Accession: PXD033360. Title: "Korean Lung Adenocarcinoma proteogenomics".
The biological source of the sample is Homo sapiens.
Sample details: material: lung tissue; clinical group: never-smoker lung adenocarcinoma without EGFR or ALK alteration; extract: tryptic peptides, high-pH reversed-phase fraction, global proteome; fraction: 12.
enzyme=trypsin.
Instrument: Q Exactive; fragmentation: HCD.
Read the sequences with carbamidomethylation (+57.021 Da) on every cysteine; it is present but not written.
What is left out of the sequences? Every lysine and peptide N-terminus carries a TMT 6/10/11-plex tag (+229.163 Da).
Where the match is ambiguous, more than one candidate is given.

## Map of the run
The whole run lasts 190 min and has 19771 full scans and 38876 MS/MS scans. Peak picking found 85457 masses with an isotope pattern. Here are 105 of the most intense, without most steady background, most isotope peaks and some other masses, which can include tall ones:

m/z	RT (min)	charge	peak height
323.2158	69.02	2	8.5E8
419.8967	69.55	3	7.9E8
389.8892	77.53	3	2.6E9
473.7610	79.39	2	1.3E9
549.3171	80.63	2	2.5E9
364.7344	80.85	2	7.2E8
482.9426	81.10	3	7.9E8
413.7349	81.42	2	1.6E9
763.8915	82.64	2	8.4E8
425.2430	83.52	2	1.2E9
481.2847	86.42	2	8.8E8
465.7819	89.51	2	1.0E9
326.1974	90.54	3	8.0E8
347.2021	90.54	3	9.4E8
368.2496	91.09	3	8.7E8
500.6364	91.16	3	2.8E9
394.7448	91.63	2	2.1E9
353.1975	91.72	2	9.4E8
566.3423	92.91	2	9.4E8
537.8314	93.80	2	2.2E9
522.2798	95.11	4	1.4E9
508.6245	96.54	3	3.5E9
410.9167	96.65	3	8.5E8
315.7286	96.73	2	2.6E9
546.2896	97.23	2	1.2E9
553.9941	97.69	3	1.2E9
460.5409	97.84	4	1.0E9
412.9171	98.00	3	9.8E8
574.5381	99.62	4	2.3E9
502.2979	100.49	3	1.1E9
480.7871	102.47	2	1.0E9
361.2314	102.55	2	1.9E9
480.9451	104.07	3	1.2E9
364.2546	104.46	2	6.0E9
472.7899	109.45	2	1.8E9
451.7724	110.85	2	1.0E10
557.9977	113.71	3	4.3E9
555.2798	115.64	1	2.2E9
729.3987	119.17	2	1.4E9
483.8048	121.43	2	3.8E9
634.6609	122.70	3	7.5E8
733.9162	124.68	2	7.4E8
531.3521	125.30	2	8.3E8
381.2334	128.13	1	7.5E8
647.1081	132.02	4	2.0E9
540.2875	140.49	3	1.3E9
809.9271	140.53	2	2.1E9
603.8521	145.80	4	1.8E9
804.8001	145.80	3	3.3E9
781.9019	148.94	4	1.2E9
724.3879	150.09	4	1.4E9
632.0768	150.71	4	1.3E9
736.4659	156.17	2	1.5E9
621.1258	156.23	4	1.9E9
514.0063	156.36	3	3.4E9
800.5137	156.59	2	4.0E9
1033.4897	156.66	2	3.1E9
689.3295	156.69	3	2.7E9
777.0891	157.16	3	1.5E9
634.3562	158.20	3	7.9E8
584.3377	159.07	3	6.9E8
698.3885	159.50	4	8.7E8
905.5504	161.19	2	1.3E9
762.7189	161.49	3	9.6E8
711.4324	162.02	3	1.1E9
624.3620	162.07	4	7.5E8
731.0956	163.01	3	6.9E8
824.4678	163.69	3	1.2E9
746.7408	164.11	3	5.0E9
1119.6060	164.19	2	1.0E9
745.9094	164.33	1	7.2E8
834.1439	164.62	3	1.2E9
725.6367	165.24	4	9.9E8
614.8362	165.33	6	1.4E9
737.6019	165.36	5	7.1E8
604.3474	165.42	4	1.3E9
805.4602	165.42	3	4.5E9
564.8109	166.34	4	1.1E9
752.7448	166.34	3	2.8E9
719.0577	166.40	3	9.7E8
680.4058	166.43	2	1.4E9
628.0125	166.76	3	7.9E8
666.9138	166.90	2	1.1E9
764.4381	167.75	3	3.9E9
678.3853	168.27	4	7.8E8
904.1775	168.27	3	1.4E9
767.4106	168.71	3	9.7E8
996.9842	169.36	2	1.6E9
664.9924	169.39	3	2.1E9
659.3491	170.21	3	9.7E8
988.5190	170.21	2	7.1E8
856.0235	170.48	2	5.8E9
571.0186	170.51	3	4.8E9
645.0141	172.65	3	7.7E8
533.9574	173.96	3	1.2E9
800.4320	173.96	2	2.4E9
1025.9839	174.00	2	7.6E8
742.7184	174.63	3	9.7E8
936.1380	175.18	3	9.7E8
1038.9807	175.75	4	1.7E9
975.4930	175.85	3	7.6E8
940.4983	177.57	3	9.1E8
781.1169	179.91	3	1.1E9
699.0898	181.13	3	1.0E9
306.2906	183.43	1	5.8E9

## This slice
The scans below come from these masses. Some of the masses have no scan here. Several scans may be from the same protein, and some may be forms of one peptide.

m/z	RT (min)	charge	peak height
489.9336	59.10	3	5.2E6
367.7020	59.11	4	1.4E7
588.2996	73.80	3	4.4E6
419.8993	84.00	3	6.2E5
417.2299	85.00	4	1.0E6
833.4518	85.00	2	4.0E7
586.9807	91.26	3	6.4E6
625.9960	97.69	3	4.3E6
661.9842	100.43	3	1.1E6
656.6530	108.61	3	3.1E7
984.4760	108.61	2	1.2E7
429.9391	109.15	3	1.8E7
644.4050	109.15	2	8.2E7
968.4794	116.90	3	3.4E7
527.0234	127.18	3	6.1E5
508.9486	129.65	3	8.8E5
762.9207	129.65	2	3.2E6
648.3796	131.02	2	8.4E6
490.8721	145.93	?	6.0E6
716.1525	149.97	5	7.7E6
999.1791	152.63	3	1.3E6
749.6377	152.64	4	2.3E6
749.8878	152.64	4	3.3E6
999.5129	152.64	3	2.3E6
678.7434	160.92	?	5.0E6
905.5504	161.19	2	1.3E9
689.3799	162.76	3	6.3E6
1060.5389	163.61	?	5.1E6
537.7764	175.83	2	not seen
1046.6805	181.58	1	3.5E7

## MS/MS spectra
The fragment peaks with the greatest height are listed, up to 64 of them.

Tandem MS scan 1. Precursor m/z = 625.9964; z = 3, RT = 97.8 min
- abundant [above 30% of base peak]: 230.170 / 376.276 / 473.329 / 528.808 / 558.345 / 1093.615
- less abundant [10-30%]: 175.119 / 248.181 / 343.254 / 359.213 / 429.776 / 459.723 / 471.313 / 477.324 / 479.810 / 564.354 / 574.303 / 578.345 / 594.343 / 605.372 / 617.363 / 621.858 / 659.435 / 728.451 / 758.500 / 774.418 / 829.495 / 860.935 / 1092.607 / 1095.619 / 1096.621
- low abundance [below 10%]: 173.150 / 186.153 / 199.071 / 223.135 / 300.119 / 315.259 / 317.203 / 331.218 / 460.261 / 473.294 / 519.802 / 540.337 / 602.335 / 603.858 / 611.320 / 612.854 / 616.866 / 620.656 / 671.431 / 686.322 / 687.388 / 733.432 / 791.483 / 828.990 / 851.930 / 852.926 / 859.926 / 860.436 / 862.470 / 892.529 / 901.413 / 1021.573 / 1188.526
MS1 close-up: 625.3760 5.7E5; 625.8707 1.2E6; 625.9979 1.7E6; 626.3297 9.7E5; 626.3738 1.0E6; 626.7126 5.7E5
Peptide: LQSIGTENTEENRR
Estimated confidence: 0.99
Source protein: Fructose-bisphosphate aldolase A (ALDOA, P04075)
Labelled peaks: 175.119 -> y1, 331.218 -> y2, 223.135 -> y3^2+, 574.303 -> y4, 459.723 -> y7^2+, 343.254 -> b1, 471.313 -> b2, 558.345 -> b3, 671.431 -> b4, 728.451 -> b5, 829.495 -> b6, 686.322 -> y5-NH3, 901.413 -> y7-NH3, 1188.526 -> y10-NH3, 540.337 -> b3-H2O, 315.259 -> a1, 230.170 -> cleaved tag

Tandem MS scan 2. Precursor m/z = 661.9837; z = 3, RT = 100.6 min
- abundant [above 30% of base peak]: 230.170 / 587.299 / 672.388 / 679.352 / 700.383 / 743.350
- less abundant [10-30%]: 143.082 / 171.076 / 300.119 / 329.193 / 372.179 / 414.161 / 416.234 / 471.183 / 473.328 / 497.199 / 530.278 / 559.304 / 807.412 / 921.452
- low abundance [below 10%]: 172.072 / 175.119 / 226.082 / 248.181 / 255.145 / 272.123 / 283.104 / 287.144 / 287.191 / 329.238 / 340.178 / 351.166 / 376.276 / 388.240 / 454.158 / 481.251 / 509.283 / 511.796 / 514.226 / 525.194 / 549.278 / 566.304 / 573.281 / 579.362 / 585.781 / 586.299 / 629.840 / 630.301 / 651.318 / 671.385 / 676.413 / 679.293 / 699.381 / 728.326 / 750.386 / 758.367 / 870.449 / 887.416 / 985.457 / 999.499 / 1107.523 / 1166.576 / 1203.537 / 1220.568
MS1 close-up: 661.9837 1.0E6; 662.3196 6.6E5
Peptide: GENGLP[Oxidation]GENGAP[Oxidation]GPM[Oxidation]GPR
Estimated confidence: 0.65
Other possibilities: GENGLP[Oxidation]GENGAP[Oxidation]GP[Oxidation]MGPR (confidence 0.05)
Source protein: Collagen alpha-1(III) chain (COL3A1, P02461), if the peptide is right
Labelled peaks (best match): 175.119 -> y1, 329.193 -> y3, 573.281 -> y5, 287.144 -> y5^2+, 630.301 -> y6, 743.350 -> y7, 372.179 -> y7^2+, 985.457 -> y10, 287.191 -> b1, 416.234 -> b2, 530.278 -> b3, 587.299 -> b4, 700.383 -> b5, 870.449 -> b7, 999.499 -> b8, 255.145 -> y2-NH3, 509.283 -> y5-CH4SO, 566.304 -> y6-CH4SO, 679.352 -> y7-CH4SO, 340.178 -> y7-CH4SO^2+, 750.386 -> y8-CH4SO, 807.412 -> y9-CH4SO, 921.452 -> y10-CH4SO, 1107.523 -> y12-CH4SO, 1220.568 -> y13-CH4SO, 388.240 -> a2, 559.304 -> a4, 672.388 -> a5, 300.119 -> internal-P[Oxidation]GE, 414.161 -> internal-P[Oxidation]GEN, 471.183 -> internal-P[Oxidation]GENG, 230.170 -> cleaved tag

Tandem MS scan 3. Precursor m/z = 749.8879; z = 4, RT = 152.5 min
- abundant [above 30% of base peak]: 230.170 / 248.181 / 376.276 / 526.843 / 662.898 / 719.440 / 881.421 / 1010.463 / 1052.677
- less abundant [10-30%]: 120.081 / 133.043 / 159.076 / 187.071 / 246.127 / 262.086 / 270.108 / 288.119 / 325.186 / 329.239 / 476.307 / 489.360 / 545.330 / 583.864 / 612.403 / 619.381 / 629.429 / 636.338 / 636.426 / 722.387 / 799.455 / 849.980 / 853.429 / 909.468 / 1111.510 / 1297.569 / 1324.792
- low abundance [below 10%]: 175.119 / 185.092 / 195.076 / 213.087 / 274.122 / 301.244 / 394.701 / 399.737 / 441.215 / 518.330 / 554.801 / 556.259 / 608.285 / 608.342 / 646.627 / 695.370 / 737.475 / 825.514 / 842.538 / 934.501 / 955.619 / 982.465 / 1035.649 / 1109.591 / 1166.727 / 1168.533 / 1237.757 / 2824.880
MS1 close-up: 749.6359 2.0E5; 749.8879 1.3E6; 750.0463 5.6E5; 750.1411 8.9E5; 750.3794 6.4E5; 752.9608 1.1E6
Peptide: VFCNMETGETCISANPLNVPRK isolated at M+1
Estimated confidence: 0.99
Source protein: Collagen alpha-1(III) chain (COL3A1, P02461)
Labelled peaks: 376.276 -> y1, 629.429 -> y3, 842.538 -> y5, 955.619 -> y6, 1052.677 -> y7, 526.843 -> y7^2+, 1166.727 -> y8, 583.864 -> y8^2+, 1237.757 -> y9, 619.381 -> y9^2+, 1324.792 -> y10, 662.898 -> y10^2+, 719.440 -> y11^2+, 799.455 -> y12^2+, 849.980 -> y13^2+, 329.239 -> b1, 476.307 -> b2, 636.338 -> b3, 881.421 -> b5, 1010.463 -> b6, 1111.510 -> b7, 1168.533 -> b8, 1297.569 -> b9, 612.403 -> y3-NH3, 825.514 -> y5-NH3, 1035.649 -> y7-NH3, 518.330 -> y7-NH3^2+, 934.501 -> y15-NH3^2+, 301.244 -> a1, 608.342 -> a3, 853.429 -> a5, 982.465 -> a6, 159.076 -> internal-TG, 187.071 -> internal-GE, 246.127 -> internal-CI-CO, 262.086 -> internal-TC, 270.108 -> internal-ETG-H2O, 274.122 -> internal-CI, 288.119 -> internal-ETG, 325.186 -> internal-NPL, 120.081 -> F immonium, 133.043 -> C(cam) immonium, 230.170 -> cleaved tag

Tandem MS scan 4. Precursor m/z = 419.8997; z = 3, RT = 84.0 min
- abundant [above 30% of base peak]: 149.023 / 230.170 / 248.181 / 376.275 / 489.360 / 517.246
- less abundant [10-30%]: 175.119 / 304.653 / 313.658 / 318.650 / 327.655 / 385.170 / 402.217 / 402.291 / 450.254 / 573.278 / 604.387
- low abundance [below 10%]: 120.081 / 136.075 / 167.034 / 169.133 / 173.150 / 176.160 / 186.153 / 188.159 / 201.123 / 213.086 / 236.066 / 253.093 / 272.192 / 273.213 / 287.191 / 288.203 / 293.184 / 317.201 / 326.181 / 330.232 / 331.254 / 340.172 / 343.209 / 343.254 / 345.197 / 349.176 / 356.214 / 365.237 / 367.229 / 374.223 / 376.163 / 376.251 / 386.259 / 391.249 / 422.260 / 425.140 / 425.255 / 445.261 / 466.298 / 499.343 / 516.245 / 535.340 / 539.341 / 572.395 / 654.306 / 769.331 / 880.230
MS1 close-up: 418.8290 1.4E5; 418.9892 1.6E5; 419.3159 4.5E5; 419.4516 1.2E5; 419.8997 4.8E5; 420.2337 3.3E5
Peptide: DGDHDLK
Estimated confidence: 0.99
Source protein: Fructose-bisphosphate aldolase A (ALDOA, P04075) (or a close relative)
Labelled peaks: 376.275 -> y1, 489.360 -> y2, 604.387 -> y3, 345.197 -> b1, 402.217 -> b2, 517.246 -> b3, 654.306 -> b4, 327.655 -> b4^2+, 769.331 -> b5, 385.170 -> b5^2+, 318.650 -> b4-H2O^2+, 376.163 -> b5-H2O^2+, 317.201 -> a1, 374.223 -> a2, 253.093 -> internal-DH, 425.140 -> internal-GDHD, 230.170 -> cleaved tag

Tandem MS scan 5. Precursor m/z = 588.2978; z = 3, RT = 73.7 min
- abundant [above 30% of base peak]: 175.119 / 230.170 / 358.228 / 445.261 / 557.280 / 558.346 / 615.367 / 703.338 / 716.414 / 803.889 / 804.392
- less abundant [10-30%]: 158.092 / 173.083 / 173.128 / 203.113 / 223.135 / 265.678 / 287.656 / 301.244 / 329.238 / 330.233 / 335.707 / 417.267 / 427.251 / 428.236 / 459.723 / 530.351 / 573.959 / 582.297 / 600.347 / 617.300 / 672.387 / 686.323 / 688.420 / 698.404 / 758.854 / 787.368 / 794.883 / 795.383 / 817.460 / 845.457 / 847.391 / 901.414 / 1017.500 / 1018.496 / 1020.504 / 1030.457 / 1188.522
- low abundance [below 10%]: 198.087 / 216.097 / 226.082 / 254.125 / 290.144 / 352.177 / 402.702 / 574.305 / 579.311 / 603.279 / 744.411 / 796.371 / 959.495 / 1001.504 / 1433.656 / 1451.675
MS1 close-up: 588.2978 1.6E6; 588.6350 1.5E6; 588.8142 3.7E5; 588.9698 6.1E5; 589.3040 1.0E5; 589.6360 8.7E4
Compared with scan 1, this peptide measures about 113.10 Da lighter. Recurring here: that scan's y1, y3^2+, y4 and y7^2+. Shifted by that mass: that scan's b3 to 445.261 (b2 here), b4 to 558.346 (b3 here), b5 to 615.367 (b4 here), b6 to 716.414 (b5 here).
Peptide: QSIGTENTEENRR
Estimated confidence: 0.99
Source protein: Fructose-bisphosphate aldolase A (ALDOA, P04075)
Labelled peaks: 175.119 -> y1, 223.135 -> y3^2+, 574.305 -> y4, 287.656 -> y4^2+, 352.177 -> y5^2+, 804.392 -> y6, 402.702 -> y6^2+, 459.723 -> y7^2+, 603.279 -> y10^2+, 358.228 -> b1, 445.261 -> b2, 558.346 -> b3, 615.367 -> b4, 716.414 -> b5, 845.457 -> b6, 959.495 -> b7, 158.092 -> y1-NH3, 557.280 -> y4-NH3, 686.323 -> y5-NH3, 787.368 -> y6-NH3, 901.414 -> y7-NH3, 1030.457 -> y8-NH3, 1188.522 -> y10-NH3, 427.251 -> b2-H2O, 428.236 -> b2-NH3, 698.404 -> b5-H2O, 330.233 -> a1, 417.267 -> a2, 530.351 -> a3, 688.420 -> a5, 817.460 -> a6, 582.297 -> parent-H2O^3+, 198.087 -> internal-NT-H2O, 216.097 -> internal-NT, 230.170 -> cleaved tag

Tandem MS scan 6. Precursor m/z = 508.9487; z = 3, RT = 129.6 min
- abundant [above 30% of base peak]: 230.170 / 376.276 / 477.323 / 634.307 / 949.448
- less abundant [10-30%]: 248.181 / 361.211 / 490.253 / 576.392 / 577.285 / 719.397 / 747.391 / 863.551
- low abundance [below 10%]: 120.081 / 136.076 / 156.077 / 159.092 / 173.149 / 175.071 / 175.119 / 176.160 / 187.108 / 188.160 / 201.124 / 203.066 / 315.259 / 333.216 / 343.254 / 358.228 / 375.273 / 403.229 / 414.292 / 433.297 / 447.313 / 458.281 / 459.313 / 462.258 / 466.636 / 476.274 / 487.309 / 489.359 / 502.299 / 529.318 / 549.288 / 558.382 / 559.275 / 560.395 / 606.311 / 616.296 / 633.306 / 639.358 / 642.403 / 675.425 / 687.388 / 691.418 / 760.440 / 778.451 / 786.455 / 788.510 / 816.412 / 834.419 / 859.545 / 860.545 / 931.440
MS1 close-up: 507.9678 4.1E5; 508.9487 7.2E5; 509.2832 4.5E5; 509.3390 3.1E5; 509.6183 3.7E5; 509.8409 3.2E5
Peptide: MESGLSDVTK
Estimated confidence: 0.99
Source protein: Protein THEM6 (THEM6, Q8WUY1)
Labelled peaks: 376.276 -> y1, 477.323 -> y2, 576.392 -> y3, 691.418 -> y4, 778.451 -> y5, 361.211 -> b1, 490.253 -> b2, 577.285 -> b3, 634.307 -> b4, 747.391 -> b5, 834.419 -> b6, 949.448 -> b7, 459.313 -> y2-H2O, 558.382 -> y3-H2O, 760.440 -> y5-H2O, 559.275 -> b3-H2O, 616.296 -> b4-H2O, 816.412 -> b6-H2O, 931.440 -> b7-H2O, 333.216 -> a1, 462.258 -> a2, 549.288 -> a3, 606.311 -> a4, 719.397 -> a5, 175.071 -> internal-SD-CO, 201.124 -> internal-LS, 203.066 -> internal-SD, 230.170 -> cleaved tag

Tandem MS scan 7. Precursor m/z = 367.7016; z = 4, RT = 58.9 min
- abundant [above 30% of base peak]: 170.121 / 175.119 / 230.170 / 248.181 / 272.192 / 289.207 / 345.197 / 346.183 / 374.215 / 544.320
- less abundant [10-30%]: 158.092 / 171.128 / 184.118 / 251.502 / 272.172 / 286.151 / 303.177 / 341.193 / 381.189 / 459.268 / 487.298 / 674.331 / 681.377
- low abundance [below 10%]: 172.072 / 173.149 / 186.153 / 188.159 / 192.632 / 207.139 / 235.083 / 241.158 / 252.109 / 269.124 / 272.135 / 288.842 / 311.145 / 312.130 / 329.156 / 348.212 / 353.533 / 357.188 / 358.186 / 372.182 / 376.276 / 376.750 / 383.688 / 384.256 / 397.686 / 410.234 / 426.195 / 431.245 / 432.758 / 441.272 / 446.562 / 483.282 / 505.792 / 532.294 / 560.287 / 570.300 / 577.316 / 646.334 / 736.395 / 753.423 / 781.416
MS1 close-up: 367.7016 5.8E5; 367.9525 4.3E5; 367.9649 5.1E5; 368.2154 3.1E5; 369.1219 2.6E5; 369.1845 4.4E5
Peptide: LSNENHGIAQR
Estimated confidence: 0.99
Source protein: Inter-alpha-trypsin inhibitor heavy chain H2 (ITIH2, P19823)
Labelled peaks: 175.119 -> y1, 303.177 -> y2, 374.215 -> y3, 487.298 -> y4, 681.377 -> y6, 341.193 -> y6^2+, 158.092 -> y1-NH3, 286.151 -> y2-NH3, 357.188 -> y3-NH3, 230.170 -> cleaved tag

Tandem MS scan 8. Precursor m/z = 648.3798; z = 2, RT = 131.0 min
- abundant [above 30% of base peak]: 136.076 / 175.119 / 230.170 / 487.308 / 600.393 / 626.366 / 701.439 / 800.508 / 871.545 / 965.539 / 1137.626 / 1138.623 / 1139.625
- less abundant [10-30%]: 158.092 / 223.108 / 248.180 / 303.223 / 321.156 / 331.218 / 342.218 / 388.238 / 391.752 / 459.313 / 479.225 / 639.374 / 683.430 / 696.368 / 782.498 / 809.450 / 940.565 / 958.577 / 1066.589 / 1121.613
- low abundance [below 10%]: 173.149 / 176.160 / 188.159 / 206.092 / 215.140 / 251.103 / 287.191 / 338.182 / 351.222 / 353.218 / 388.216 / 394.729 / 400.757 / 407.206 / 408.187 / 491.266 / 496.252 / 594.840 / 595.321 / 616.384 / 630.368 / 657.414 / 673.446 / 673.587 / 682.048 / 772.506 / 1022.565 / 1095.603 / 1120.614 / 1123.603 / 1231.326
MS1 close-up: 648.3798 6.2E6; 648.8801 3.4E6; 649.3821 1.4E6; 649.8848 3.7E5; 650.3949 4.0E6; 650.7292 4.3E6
Peptide: TGVLTVASYR
Estimated confidence: 0.99
Source protein: Prolyl 4-hydroxylase subunit alpha-2 (P4HA2, O15460)
Labelled peaks: 175.119 -> y1, 338.182 -> y2, 496.252 -> y4, 595.321 -> y5, 696.368 -> y6, 809.450 -> y7, 965.539 -> y9, 331.218 -> b1, 388.238 -> b2, 487.308 -> b3, 600.393 -> b4, 701.439 -> b5, 800.508 -> b6, 871.545 -> b7, 958.577 -> b8, 158.092 -> y1-NH3, 321.156 -> y2-NH3, 407.206 -> y3-H2O, 408.187 -> y3-NH3, 479.225 -> y4-NH3, 683.430 -> b5-H2O, 782.498 -> b6-H2O, 940.565 -> b8-H2O, 303.223 -> a1, 459.313 -> a3, 673.446 -> a5, 639.374 -> parent-H2O^2+, 215.140 -> internal-LT, 223.108 -> internal-SY-CO, 251.103 -> internal-SY, 136.076 -> Y immonium, 230.170 -> cleaved tag

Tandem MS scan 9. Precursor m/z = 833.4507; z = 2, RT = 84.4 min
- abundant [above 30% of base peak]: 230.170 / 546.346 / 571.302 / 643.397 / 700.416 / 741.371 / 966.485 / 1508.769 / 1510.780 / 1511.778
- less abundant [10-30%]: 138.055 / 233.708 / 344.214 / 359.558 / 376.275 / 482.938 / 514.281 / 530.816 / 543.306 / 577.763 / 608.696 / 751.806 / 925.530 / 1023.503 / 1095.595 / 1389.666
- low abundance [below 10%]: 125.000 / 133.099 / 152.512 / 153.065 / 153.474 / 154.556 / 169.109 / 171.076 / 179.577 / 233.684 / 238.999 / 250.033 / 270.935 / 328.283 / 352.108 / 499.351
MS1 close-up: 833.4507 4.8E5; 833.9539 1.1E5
Peptide: GGP[Oxidation]GGP[Oxidation]GPQGPP[Oxidation]GK
Estimated confidence: 0.75
Source protein: Collagen alpha-1(III) chain (COL3A1, P02461), if the peptide is right
Labelled peaks: 376.275 -> y1, 546.346 -> y3, 643.397 -> y4, 700.416 -> y5, 925.530 -> y7, 1095.595 -> y9, 344.214 -> b2, 514.281 -> b4, 571.302 -> b5, 741.371 -> b7, 966.485 -> b9, 1023.503 -> b10, 543.306 -> a5, 171.076 -> internal-GP[Oxidation], 230.170 -> cleaved tag

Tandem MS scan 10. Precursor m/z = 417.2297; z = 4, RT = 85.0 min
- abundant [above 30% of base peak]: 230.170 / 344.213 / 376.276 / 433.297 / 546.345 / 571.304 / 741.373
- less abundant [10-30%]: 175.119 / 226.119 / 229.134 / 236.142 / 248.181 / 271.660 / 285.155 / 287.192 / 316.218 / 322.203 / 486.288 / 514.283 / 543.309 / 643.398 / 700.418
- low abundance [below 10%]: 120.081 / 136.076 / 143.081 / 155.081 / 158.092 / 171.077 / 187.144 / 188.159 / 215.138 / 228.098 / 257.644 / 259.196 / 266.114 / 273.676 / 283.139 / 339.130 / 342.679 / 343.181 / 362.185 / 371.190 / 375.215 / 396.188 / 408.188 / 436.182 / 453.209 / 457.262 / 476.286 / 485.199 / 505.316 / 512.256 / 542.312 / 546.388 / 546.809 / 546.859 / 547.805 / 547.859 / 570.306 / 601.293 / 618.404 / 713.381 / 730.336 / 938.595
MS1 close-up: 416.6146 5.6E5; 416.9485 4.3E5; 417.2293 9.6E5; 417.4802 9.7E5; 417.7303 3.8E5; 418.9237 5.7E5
Peptide: GGP[Oxidation]GGP[Oxidation]GPQGPP[Oxidation]GK
Estimated confidence: 0.75
Source protein: Collagen alpha-1(III) chain (COL3A1, P02461), if the peptide is right
Labelled peaks: 376.276 -> y1, 433.297 -> y2, 546.345 -> y3, 273.676 -> y3^2+, 643.398 -> y4, 322.203 -> y4^2+, 700.418 -> y5, 287.192 -> b1, 344.213 -> b2, 457.262 -> b3, 514.283 -> b4, 571.304 -> b5, 741.373 -> b7, 259.196 -> a1, 316.218 -> a2, 486.288 -> a4, 543.309 -> a5, 713.381 -> a7, 143.081 -> internal-GP[Oxidation]-CO, 155.081 -> internal-GP, 171.077 -> internal-GP[Oxidation], 226.119 -> internal-PQ, 228.098 -> internal-GP[Oxidation]G, 283.139 -> internal-GPQ, 396.188 -> internal-P[Oxidation]GPQ, 453.209 -> internal-P[Oxidation]GPQG, 230.170 -> cleaved tag

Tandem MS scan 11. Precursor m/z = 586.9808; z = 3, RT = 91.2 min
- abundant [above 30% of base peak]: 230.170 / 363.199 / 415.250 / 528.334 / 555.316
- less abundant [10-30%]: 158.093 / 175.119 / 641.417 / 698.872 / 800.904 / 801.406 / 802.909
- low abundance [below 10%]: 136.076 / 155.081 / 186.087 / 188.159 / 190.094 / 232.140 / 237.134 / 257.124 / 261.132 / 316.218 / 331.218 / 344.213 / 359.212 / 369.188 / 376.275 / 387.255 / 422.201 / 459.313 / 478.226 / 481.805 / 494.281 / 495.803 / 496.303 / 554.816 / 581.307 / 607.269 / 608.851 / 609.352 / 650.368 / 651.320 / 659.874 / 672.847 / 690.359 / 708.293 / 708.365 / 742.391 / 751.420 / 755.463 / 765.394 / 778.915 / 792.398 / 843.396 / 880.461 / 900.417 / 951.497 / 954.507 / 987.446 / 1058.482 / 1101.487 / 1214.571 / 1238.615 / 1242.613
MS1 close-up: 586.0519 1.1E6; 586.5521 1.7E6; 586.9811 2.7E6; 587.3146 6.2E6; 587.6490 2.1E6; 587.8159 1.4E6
Peptide: NAIINSGPREDSTR
Estimated confidence: 0.99
Source protein: Small ribosomal subunit protein uS7 (RPS5, P46782)
Labelled peaks: 175.119 -> y1, 363.199 -> y3, 478.226 -> y4, 607.269 -> y5, 672.847 -> y12^2+, 708.365 -> y13^2+, 344.213 -> b1, 415.250 -> b2, 528.334 -> b3, 641.417 -> b4, 755.463 -> b5, 698.872 -> b11^2+, 742.391 -> b12^2+, 158.093 -> y1-NH3, 843.396 -> y7-NH3, 422.201 -> y7-NH3^2+, 900.417 -> y8-NH3, 987.446 -> y9-NH3, 1101.487 -> y10-NH3, 1214.571 -> y11-NH3, 690.359 -> b11-NH3^2+, 316.218 -> a1, 387.255 -> a2, 581.307 -> parent-NH3^3+, 155.081 -> internal-GP, 230.170 -> cleaved tag

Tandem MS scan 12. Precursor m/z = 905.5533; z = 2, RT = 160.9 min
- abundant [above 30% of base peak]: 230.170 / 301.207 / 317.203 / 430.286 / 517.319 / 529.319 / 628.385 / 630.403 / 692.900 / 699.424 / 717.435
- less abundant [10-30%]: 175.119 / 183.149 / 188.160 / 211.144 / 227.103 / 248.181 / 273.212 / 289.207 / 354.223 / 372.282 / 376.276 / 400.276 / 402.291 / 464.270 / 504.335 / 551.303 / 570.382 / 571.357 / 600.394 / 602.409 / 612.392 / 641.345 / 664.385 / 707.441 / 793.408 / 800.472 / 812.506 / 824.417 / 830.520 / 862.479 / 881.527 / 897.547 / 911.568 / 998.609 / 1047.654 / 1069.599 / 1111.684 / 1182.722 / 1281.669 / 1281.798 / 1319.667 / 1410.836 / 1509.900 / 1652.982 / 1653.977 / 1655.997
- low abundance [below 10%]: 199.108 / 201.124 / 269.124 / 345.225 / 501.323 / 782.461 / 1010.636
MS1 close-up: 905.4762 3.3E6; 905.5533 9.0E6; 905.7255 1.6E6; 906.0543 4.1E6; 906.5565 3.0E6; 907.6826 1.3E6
Peptide: AVEVATVVIQPSVLR
Estimated confidence: 0.99
Source protein: Prostaglandin F2 receptor negative regulator (PTGFRN, Q9P2B2)
Labelled peaks: 175.119 -> y1, 571.357 -> y5, 812.506 -> y7, 911.568 -> y8, 1010.636 -> y9, 1182.722 -> y11, 1281.798 -> y12, 1410.836 -> y13, 1509.900 -> y14, 301.207 -> b1, 400.276 -> b2, 529.319 -> b3, 628.385 -> b4, 699.424 -> b5, 800.472 -> b6, 998.609 -> b8, 1111.684 -> b9, 782.461 -> b6-H2O, 881.527 -> b7-H2O, 273.212 -> a1, 372.282 -> a2, 501.323 -> a3, 600.394 -> a4, 230.170 -> cleaved tag

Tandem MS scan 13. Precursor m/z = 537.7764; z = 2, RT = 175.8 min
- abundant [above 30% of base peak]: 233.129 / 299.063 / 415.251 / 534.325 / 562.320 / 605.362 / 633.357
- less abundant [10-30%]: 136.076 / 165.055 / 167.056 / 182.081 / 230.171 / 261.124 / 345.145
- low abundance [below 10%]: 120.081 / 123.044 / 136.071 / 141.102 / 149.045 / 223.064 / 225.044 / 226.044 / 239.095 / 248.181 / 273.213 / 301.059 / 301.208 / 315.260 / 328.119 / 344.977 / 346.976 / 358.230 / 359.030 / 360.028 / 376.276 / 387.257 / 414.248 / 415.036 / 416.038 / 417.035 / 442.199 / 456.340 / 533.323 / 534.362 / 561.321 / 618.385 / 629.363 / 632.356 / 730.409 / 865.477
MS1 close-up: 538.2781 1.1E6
Peptide: AGGFAPYY
Estimated confidence: 0.99
Source protein: Collagen alpha-1(III) chain (COL3A1, P02461)
Labelled peaks: 182.081 -> y1, 345.145 -> y2, 442.199 -> y3, 301.208 -> b1, 358.230 -> b2, 415.251 -> b3, 562.320 -> b4, 633.357 -> b5, 730.409 -> b6, 273.213 -> a1, 387.257 -> a3, 534.325 -> a4, 605.362 -> a5, 233.129 -> internal-PY-CO, 261.124 -> internal-PY, 120.081 -> F immonium, 136.076 -> Y immonium, 230.171 -> cleaved tag

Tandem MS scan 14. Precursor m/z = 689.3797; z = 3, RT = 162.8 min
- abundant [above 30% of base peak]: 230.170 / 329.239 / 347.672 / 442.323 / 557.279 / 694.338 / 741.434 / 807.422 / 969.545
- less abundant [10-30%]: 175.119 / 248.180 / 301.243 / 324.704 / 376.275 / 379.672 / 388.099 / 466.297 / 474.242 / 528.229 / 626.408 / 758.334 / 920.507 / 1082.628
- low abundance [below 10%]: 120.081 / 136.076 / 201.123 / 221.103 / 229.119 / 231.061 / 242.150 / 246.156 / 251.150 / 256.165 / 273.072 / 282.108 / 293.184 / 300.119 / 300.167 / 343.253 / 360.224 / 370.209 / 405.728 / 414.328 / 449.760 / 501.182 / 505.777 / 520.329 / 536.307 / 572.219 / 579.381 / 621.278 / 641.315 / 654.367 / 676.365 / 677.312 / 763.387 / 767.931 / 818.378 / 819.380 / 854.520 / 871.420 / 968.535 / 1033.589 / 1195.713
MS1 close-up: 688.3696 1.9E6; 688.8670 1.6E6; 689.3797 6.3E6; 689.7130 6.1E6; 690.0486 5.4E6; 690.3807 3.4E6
Peptide: VLPSDLDLLLHM[Oxidation]NNAR
Estimated confidence: 0.99
Source protein: Protein THEM6 (THEM6, Q8WUY1)
Labelled peaks: 175.119 -> y1, 246.156 -> y2, 474.242 -> y4, 621.278 -> y5, 758.334 -> y6, 379.672 -> y6^2+, 871.420 -> y7, 329.239 -> b1, 442.323 -> b2, 626.408 -> b4, 741.434 -> b5, 854.520 -> b6, 969.545 -> b7, 1082.628 -> b8, 1195.713 -> b9, 557.279 -> y5-CH4SO, 694.338 -> y6-CH4SO, 347.672 -> y6-CH4SO^2+, 807.422 -> y7-CH4SO, 920.507 -> y8-CH4SO, 1033.589 -> y9-CH4SO, 301.243 -> a1, 414.328 -> a2, 201.123 -> internal-DL-CO, 229.119 -> internal-DL, 251.150 -> internal-LH, 282.108 -> internal-PSD-H2O, 300.119 -> internal-PSD, 528.229 -> internal-PSDLD, 641.315 -> internal-PSDLDL, 230.170 -> cleaved tag

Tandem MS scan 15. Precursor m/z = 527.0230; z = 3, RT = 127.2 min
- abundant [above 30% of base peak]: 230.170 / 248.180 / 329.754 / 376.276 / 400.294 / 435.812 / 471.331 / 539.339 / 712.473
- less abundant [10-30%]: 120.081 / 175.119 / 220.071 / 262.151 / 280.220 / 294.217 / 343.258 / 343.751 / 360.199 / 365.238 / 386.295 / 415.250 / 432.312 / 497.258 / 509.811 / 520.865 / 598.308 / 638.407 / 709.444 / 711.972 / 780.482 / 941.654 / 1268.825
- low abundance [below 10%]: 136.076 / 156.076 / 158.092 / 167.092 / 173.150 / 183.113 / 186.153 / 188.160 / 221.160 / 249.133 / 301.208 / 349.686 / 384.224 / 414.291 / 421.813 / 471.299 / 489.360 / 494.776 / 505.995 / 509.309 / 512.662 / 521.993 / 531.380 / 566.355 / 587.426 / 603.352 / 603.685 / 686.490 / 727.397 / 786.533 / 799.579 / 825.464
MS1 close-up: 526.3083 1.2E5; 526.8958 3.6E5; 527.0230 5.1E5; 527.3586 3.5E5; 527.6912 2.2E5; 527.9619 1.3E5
Peptide: KVLAAVYK
Estimated confidence: 0.99
Source protein: Fructose-bisphosphate aldolase A (ALDOA, P04075) (or a close relative)
Labelled peaks: 376.276 -> y1, 539.339 -> y2, 638.407 -> y3, 709.444 -> y4, 780.482 -> y5, 587.426 -> b1, 294.217 -> b1^2+, 686.490 -> b2, 343.751 -> b2^2+, 799.579 -> b3, 400.294 -> b3^2+, 435.812 -> b4^2+, 941.654 -> b5, 471.331 -> b5^2+, 520.865 -> b6^2+, 136.076 -> Y immonium, 230.170 -> cleaved tag

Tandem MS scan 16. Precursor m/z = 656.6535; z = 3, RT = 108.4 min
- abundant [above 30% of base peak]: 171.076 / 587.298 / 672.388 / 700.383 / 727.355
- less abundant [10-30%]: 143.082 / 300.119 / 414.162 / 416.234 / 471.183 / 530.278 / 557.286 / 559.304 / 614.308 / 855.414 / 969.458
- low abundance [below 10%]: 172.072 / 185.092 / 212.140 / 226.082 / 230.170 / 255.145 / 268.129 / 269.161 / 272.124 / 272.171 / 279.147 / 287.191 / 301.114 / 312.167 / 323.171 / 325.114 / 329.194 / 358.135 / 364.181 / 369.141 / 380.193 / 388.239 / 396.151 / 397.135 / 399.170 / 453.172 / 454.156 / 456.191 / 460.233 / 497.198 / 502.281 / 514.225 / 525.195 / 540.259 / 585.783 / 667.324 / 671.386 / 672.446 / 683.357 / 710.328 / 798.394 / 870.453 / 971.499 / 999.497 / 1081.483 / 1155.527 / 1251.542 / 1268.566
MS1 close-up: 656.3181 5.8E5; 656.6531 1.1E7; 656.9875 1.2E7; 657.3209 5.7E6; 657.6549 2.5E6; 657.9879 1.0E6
Peptide: GENGLP[Oxidation]GENGAP[Oxidation]GPMGPR
Estimated confidence: 0.90
Source protein: Collagen alpha-1(III) chain (COL3A1, P02461)
Labelled peaks: 272.171 -> y2, 329.194 -> y3, 460.233 -> y4, 557.286 -> y5, 279.147 -> y5^2+, 614.308 -> y6, 727.355 -> y7, 364.181 -> y7^2+, 798.394 -> y8, 855.414 -> y9, 969.458 -> y10, 1155.527 -> y12, 1268.566 -> y13, 287.191 -> b1, 416.234 -> b2, 530.278 -> b3, 587.298 -> b4, 700.383 -> b5, 870.453 -> b7, 999.497 -> b8, 255.145 -> y2-NH3, 312.167 -> y3-NH3, 540.259 -> y5-NH3, 710.328 -> y7-NH3, 1081.483 -> y11-NH3, 1251.542 -> y13-NH3, 683.357 -> b5-NH3, 388.239 -> a2, 502.281 -> a3, 559.304 -> a4, 672.388 -> a5, 971.499 -> a8, 143.082 -> internal-P[Oxidation]G-CO, 171.076 -> internal-P[Oxidation]G, 172.072 -> internal-NG, 185.092 -> internal-AP[Oxidation], 268.129 -> internal-P[Oxidation]GP, 300.119 -> internal-P[Oxidation]GE, 301.114 -> internal-ENG, 358.135 -> internal-GENG, 399.170 -> internal-P[Oxidation]GPM, 414.162 -> internal-P[Oxidation]GEN, 456.191 -> internal-P[Oxidation]GPMG, 471.183 -> internal-P[Oxidation]GENG, 230.170 -> cleaved tag

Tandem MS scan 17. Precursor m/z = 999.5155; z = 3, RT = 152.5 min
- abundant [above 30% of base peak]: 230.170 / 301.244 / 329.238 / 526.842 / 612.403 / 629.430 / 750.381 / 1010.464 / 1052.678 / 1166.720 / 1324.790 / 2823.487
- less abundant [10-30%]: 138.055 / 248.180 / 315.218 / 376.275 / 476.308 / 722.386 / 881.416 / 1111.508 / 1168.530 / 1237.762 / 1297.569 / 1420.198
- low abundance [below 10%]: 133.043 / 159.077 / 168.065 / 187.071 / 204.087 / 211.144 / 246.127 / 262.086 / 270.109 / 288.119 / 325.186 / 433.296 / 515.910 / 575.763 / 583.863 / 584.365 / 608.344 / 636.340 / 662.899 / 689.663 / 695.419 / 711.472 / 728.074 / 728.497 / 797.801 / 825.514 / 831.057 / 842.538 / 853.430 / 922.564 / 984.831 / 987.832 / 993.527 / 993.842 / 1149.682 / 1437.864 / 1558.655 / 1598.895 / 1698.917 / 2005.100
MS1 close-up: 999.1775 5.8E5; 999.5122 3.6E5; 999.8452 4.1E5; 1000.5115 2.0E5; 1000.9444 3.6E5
Peptide: VFCNMETGETCISANPLNVPRK isolated at M+1
Estimated confidence: 0.99
Source protein: Collagen alpha-1(III) chain (COL3A1, P02461)
Labelled peaks: 376.275 -> y1, 629.430 -> y3, 315.218 -> y3^2+, 728.497 -> y4, 842.538 -> y5, 1052.678 -> y7, 526.842 -> y7^2+, 1166.720 -> y8, 583.863 -> y8^2+, 1237.762 -> y9, 1324.790 -> y10, 662.899 -> y10^2+, 1437.864 -> y11, 993.527 -> y16^2+, 329.238 -> b1, 476.308 -> b2, 636.340 -> b3, 750.381 -> b4, 881.416 -> b5, 1010.464 -> b6, 1111.508 -> b7, 1168.530 -> b8, 1297.569 -> b9, 1558.655 -> b11, 612.403 -> y3-NH3, 711.472 -> y4-NH3, 825.514 -> y5-NH3, 301.244 -> a1, 608.344 -> a3, 722.386 -> a4, 853.430 -> a5, 159.077 -> internal-TG, 187.071 -> internal-GE, 211.144 -> internal-PL, 262.086 -> internal-TC, 270.109 -> internal-ETG-H2O, 288.119 -> internal-ETG, 325.186 -> internal-NPL, 133.043 -> C(cam) immonium, 230.170 -> cleaved tag, 584.365 -> y8^2+ 13C

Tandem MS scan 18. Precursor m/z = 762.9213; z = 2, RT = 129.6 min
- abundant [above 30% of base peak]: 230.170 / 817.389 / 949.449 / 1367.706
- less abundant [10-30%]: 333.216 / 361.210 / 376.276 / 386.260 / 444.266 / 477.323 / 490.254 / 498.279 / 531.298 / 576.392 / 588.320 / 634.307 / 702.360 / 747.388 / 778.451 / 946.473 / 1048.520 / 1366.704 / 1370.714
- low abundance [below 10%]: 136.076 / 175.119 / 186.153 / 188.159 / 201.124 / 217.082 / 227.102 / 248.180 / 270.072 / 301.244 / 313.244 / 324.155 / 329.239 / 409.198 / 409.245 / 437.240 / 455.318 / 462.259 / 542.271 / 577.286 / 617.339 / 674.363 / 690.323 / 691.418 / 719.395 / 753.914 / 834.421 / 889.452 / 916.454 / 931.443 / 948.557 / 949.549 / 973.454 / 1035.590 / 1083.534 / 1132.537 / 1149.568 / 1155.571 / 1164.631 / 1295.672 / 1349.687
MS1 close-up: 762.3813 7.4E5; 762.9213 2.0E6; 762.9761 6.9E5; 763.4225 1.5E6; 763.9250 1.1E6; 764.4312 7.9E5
Same neutral mass as scan 6, in a different charge state and at about the same time. The peaks in common include that scan's b5, b6, b7, y1, y2, y3, y4 and y5.
Peptide: MESGLSDVTK
Estimated confidence: 0.99
Source protein: Protein THEM6 (THEM6, Q8WUY1)
Labelled peaks: 376.276 -> y1, 477.323 -> y2, 576.392 -> y3, 691.418 -> y4, 778.451 -> y5, 948.557 -> y7, 1035.590 -> y8, 1164.631 -> y9, 361.210 -> b1, 490.254 -> b2, 577.286 -> b3, 634.307 -> b4, 747.388 -> b5, 834.421 -> b6, 949.449 -> b7, 1048.520 -> b8, 1149.568 -> b9, 931.443 -> b7-H2O, 333.216 -> a1, 462.259 -> a2, 719.395 -> a5, 753.914 -> parent-H2O^2+, 230.170 -> cleaved tag

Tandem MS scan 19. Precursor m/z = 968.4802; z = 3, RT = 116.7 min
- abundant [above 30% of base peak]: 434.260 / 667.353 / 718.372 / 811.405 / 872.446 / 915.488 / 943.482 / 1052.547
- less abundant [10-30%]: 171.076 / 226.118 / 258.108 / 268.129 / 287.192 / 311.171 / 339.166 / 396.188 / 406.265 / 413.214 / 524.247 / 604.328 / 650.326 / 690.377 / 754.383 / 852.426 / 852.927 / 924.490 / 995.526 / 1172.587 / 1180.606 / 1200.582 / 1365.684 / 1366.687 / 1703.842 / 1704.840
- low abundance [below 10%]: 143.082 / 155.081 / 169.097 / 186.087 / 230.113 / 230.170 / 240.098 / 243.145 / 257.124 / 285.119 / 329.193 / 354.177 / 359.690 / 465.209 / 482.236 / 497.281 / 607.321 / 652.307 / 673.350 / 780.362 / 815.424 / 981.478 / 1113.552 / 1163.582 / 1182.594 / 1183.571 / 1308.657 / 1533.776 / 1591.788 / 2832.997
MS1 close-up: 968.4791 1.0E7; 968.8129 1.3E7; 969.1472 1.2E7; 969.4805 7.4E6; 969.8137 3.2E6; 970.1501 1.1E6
Peptide: GFP[Oxidation]GNPGAP[Oxidation]GSP[Oxidation]GPAGQQGAIGSP[Oxidation]GPAGPR
Estimated confidence: 0.70
Source protein: Collagen alpha-1(III) chain (COL3A1, P02461), if the peptide is right
Labelled peaks: 329.193 -> y3, 497.281 -> y5, 667.353 -> y7, 754.383 -> y8, 811.405 -> y9, 924.490 -> y10, 995.526 -> y11, 1052.547 -> y12, 1180.606 -> y13, 1308.657 -> y14, 1365.684 -> y15, 1533.776 -> y17, 1703.842 -> y19, 852.426 -> y19^2+, 287.192 -> b1, 434.260 -> b2, 604.328 -> b4, 718.372 -> b5, 815.424 -> b6, 872.446 -> b7, 943.482 -> b8, 1113.552 -> b10, 1200.582 -> b11, 650.326 -> y7-NH3, 1163.582 -> y13-NH3, 406.265 -> a2, 690.377 -> a5, 915.488 -> a8, 1172.587 -> a11, 143.082 -> internal-P[Oxidation]G-CO, 155.081 -> internal-PG, 169.097 -> internal-PA, 171.076 -> internal-P[Oxidation]G, 186.087 -> internal-GQ, 226.118 -> internal-PGA, 240.098 -> internal-P[Oxidation]GS-H2O, 257.124 -> internal-QQ, 258.108 -> internal-P[Oxidation]GS, 268.129 -> internal-P[Oxidation]GP, 285.119 -> internal-P[Oxidation]GN, 339.166 -> internal-PGAP[Oxidation], 354.177 -> internal-PAGQ, 396.188 -> internal-PGAP[Oxidation]G, 482.236 -> internal-PAGQQ, 524.247 -> internal-P[Oxidation]GPAGQ, 230.170 -> cleaved tag, 852.927 -> y19^2+ 13C, 1366.687 -> y15 13C, 1704.840 -> y19 13C

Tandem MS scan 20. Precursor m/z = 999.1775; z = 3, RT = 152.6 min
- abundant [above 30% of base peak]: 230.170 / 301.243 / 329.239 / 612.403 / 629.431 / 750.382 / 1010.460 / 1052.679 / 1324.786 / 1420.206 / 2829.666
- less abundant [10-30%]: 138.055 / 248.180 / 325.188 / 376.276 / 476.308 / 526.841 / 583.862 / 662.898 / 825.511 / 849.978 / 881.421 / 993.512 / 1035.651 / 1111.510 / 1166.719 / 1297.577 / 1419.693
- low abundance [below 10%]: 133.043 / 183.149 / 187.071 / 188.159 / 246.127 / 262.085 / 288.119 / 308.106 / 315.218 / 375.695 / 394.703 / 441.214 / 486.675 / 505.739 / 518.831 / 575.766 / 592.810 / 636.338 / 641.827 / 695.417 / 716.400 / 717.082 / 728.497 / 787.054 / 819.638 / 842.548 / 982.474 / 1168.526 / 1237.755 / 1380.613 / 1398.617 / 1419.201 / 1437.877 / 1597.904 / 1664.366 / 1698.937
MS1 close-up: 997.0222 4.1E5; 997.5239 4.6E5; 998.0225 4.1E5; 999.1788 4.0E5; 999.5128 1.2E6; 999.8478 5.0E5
Peptide: VFCNMETGETCISANPLNVPRK
Estimated confidence: 0.99
Source protein: Collagen alpha-1(III) chain (COL3A1, P02461)
Labelled peaks: 376.276 -> y1, 629.431 -> y3, 315.218 -> y3^2+, 728.497 -> y4, 842.548 -> y5, 1052.679 -> y7, 526.841 -> y7^2+, 1166.719 -> y8, 583.862 -> y8^2+, 1237.755 -> y9, 1324.786 -> y10, 662.898 -> y10^2+, 1437.877 -> y11, 1597.904 -> y12, 1698.937 -> y13, 849.978 -> y13^2+, 329.239 -> b1, 476.308 -> b2, 636.338 -> b3, 750.382 -> b4, 881.421 -> b5, 1010.460 -> b6, 1111.510 -> b7, 1168.526 -> b8, 1297.577 -> b9, 1398.617 -> b10, 612.403 -> y3-NH3, 825.511 -> y5-NH3, 1035.651 -> y7-NH3, 1380.613 -> b10-H2O, 301.243 -> a1, 982.474 -> a6, 993.512 -> parent-NH3^3+, 187.071 -> internal-GE, 262.085 -> internal-TC, 288.119 -> internal-ETG, 308.106 -> internal-FC, 325.188 -> internal-NPL, 133.043 -> C(cam) immonium, 230.170 -> cleaved tag

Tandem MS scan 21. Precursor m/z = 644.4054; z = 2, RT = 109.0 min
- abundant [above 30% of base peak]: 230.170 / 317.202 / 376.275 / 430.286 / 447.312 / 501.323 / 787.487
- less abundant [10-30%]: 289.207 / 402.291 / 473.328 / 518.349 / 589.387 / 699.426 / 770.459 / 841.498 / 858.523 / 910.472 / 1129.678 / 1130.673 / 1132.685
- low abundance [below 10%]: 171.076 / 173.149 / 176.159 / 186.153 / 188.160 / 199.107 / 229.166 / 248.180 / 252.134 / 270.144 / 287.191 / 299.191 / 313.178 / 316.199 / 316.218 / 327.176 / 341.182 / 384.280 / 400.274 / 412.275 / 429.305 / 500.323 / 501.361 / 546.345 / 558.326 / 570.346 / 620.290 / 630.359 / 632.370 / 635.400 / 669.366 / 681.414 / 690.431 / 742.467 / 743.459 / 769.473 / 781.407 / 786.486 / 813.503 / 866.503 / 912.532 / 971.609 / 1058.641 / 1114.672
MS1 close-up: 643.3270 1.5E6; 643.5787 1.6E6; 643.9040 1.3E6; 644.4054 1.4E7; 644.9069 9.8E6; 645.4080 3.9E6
Peptide: SLAPTAAAK
Estimated confidence: 0.99
Source protein: Inter-alpha-trypsin inhibitor heavy chain H2 (ITIH2, P19823)
Labelled peaks: 376.275 -> y1, 447.312 -> y2, 518.349 -> y3, 589.387 -> y4, 690.431 -> y5, 787.487 -> y6, 858.523 -> y7, 971.609 -> y8, 317.202 -> b1, 430.286 -> b2, 501.323 -> b3, 699.426 -> b5, 770.459 -> b6, 841.498 -> b7, 912.532 -> b8, 429.305 -> y2-H2O, 769.473 -> y6-H2O, 412.275 -> b2-H2O, 681.414 -> b5-H2O, 289.207 -> a1, 402.291 -> a2, 473.328 -> a3, 742.467 -> a6, 813.503 -> a7, 635.400 -> parent-H2O^2+, 199.107 -> internal-PT, 252.134 -> internal-APT-H2O, 270.144 -> internal-APT, 341.182 -> internal-APTA, 230.170 -> cleaved tag

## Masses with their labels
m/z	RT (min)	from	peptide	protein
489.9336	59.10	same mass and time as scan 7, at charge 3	LSNENHGIAQR	ITIH2
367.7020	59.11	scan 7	LSNENHGIAQR	ITIH2
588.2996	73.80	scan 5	QSIGTENTEENRR	ALDOA
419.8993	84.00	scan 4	DGDHDLK	ALDOA (or a close relative)
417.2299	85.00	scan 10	GGP[Oxidation]GGP[Oxidation]GPQGPP[Oxidation]GK (uncertain)	COL3A1, if the peptide is right
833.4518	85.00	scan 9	GGP[Oxidation]GGP[Oxidation]GPQGPP[Oxidation]GK (uncertain)	COL3A1, if the peptide is right
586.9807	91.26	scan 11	NAIINSGPREDSTR	RPS5
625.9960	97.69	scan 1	LQSIGTENTEENRR	ALDOA
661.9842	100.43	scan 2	GENGLP[Oxidation]GENGAP[Oxidation]GPM[Oxidation]GPR (uncertain)	COL3A1, if the peptide is right
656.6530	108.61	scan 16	GENGLP[Oxidation]GENGAP[Oxidation]GPMGPR	COL3A1
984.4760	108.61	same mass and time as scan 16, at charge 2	GENGLP[Oxidation]GENGAP[Oxidation]GPMGPR	COL3A1
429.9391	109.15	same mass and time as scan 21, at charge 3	SLAPTAAAK	ITIH2
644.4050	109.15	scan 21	SLAPTAAAK	ITIH2
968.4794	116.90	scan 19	GFP[Oxidation]GNPGAP[Oxidation]GSP[Oxidation]GPAGQQGAIGSP[Oxidation]GPAGPR (uncertain)	COL3A1, if the peptide is right
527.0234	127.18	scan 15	KVLAAVYK	ALDOA (or a close relative)
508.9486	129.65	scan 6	MESGLSDVTK	THEM6
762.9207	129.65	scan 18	MESGLSDVTK	THEM6
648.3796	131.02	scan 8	TGVLTVASYR	P4HA2
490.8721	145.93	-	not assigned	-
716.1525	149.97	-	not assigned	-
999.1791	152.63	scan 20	VFCNMETGETCISANPLNVPRK	COL3A1
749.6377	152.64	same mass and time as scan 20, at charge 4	VFCNMETGETCISANPLNVPRK	COL3A1
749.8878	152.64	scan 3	VFCNMETGETCISANPLNVPRK isolated at M+1	COL3A1
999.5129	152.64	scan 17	VFCNMETGETCISANPLNVPRK isolated at M+1	COL3A1
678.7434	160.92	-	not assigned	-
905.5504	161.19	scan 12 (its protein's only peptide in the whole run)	AVEVATVVIQPSVLR	PTGFRN (rests on one peptide)
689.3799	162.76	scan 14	VLPSDLDLLLHM[Oxidation]NNAR	THEM6
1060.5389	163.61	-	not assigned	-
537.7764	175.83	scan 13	AGGFAPYY	COL3A1
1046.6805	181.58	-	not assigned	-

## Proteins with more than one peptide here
- Scans 1, 4, 5 and 15: 4 peptides of Fructose-bisphosphate aldolase A (ALDOA, P04075). These scans cover residues 44-57, 194-200 and 208-215 of its 364 residues. 2 of the peptides could also come from a close relative.
- Scans 3, 13, 16, 17 and 20: 3 peptides of Collagen alpha-1(III) chain (COL3A1, P02461). These scans cover residues 285-302, 1213-1220 and 1292-1313 of its 1466 residues. Scans 2, 9, 10 and 19 may belong here too.
- Scans 6, 14 and 18: 2 peptides of Protein THEM6 (THEM6, Q8WUY1). These scans cover residues 54-69 and 197-206 of its 208 residues.
- Scans 7 and 21: 2 peptides of Inter-alpha-trypsin inhibitor heavy chain H2 (ITIH2, P19823). These scans cover residues 465-475 and 597-605 of its 946 residues.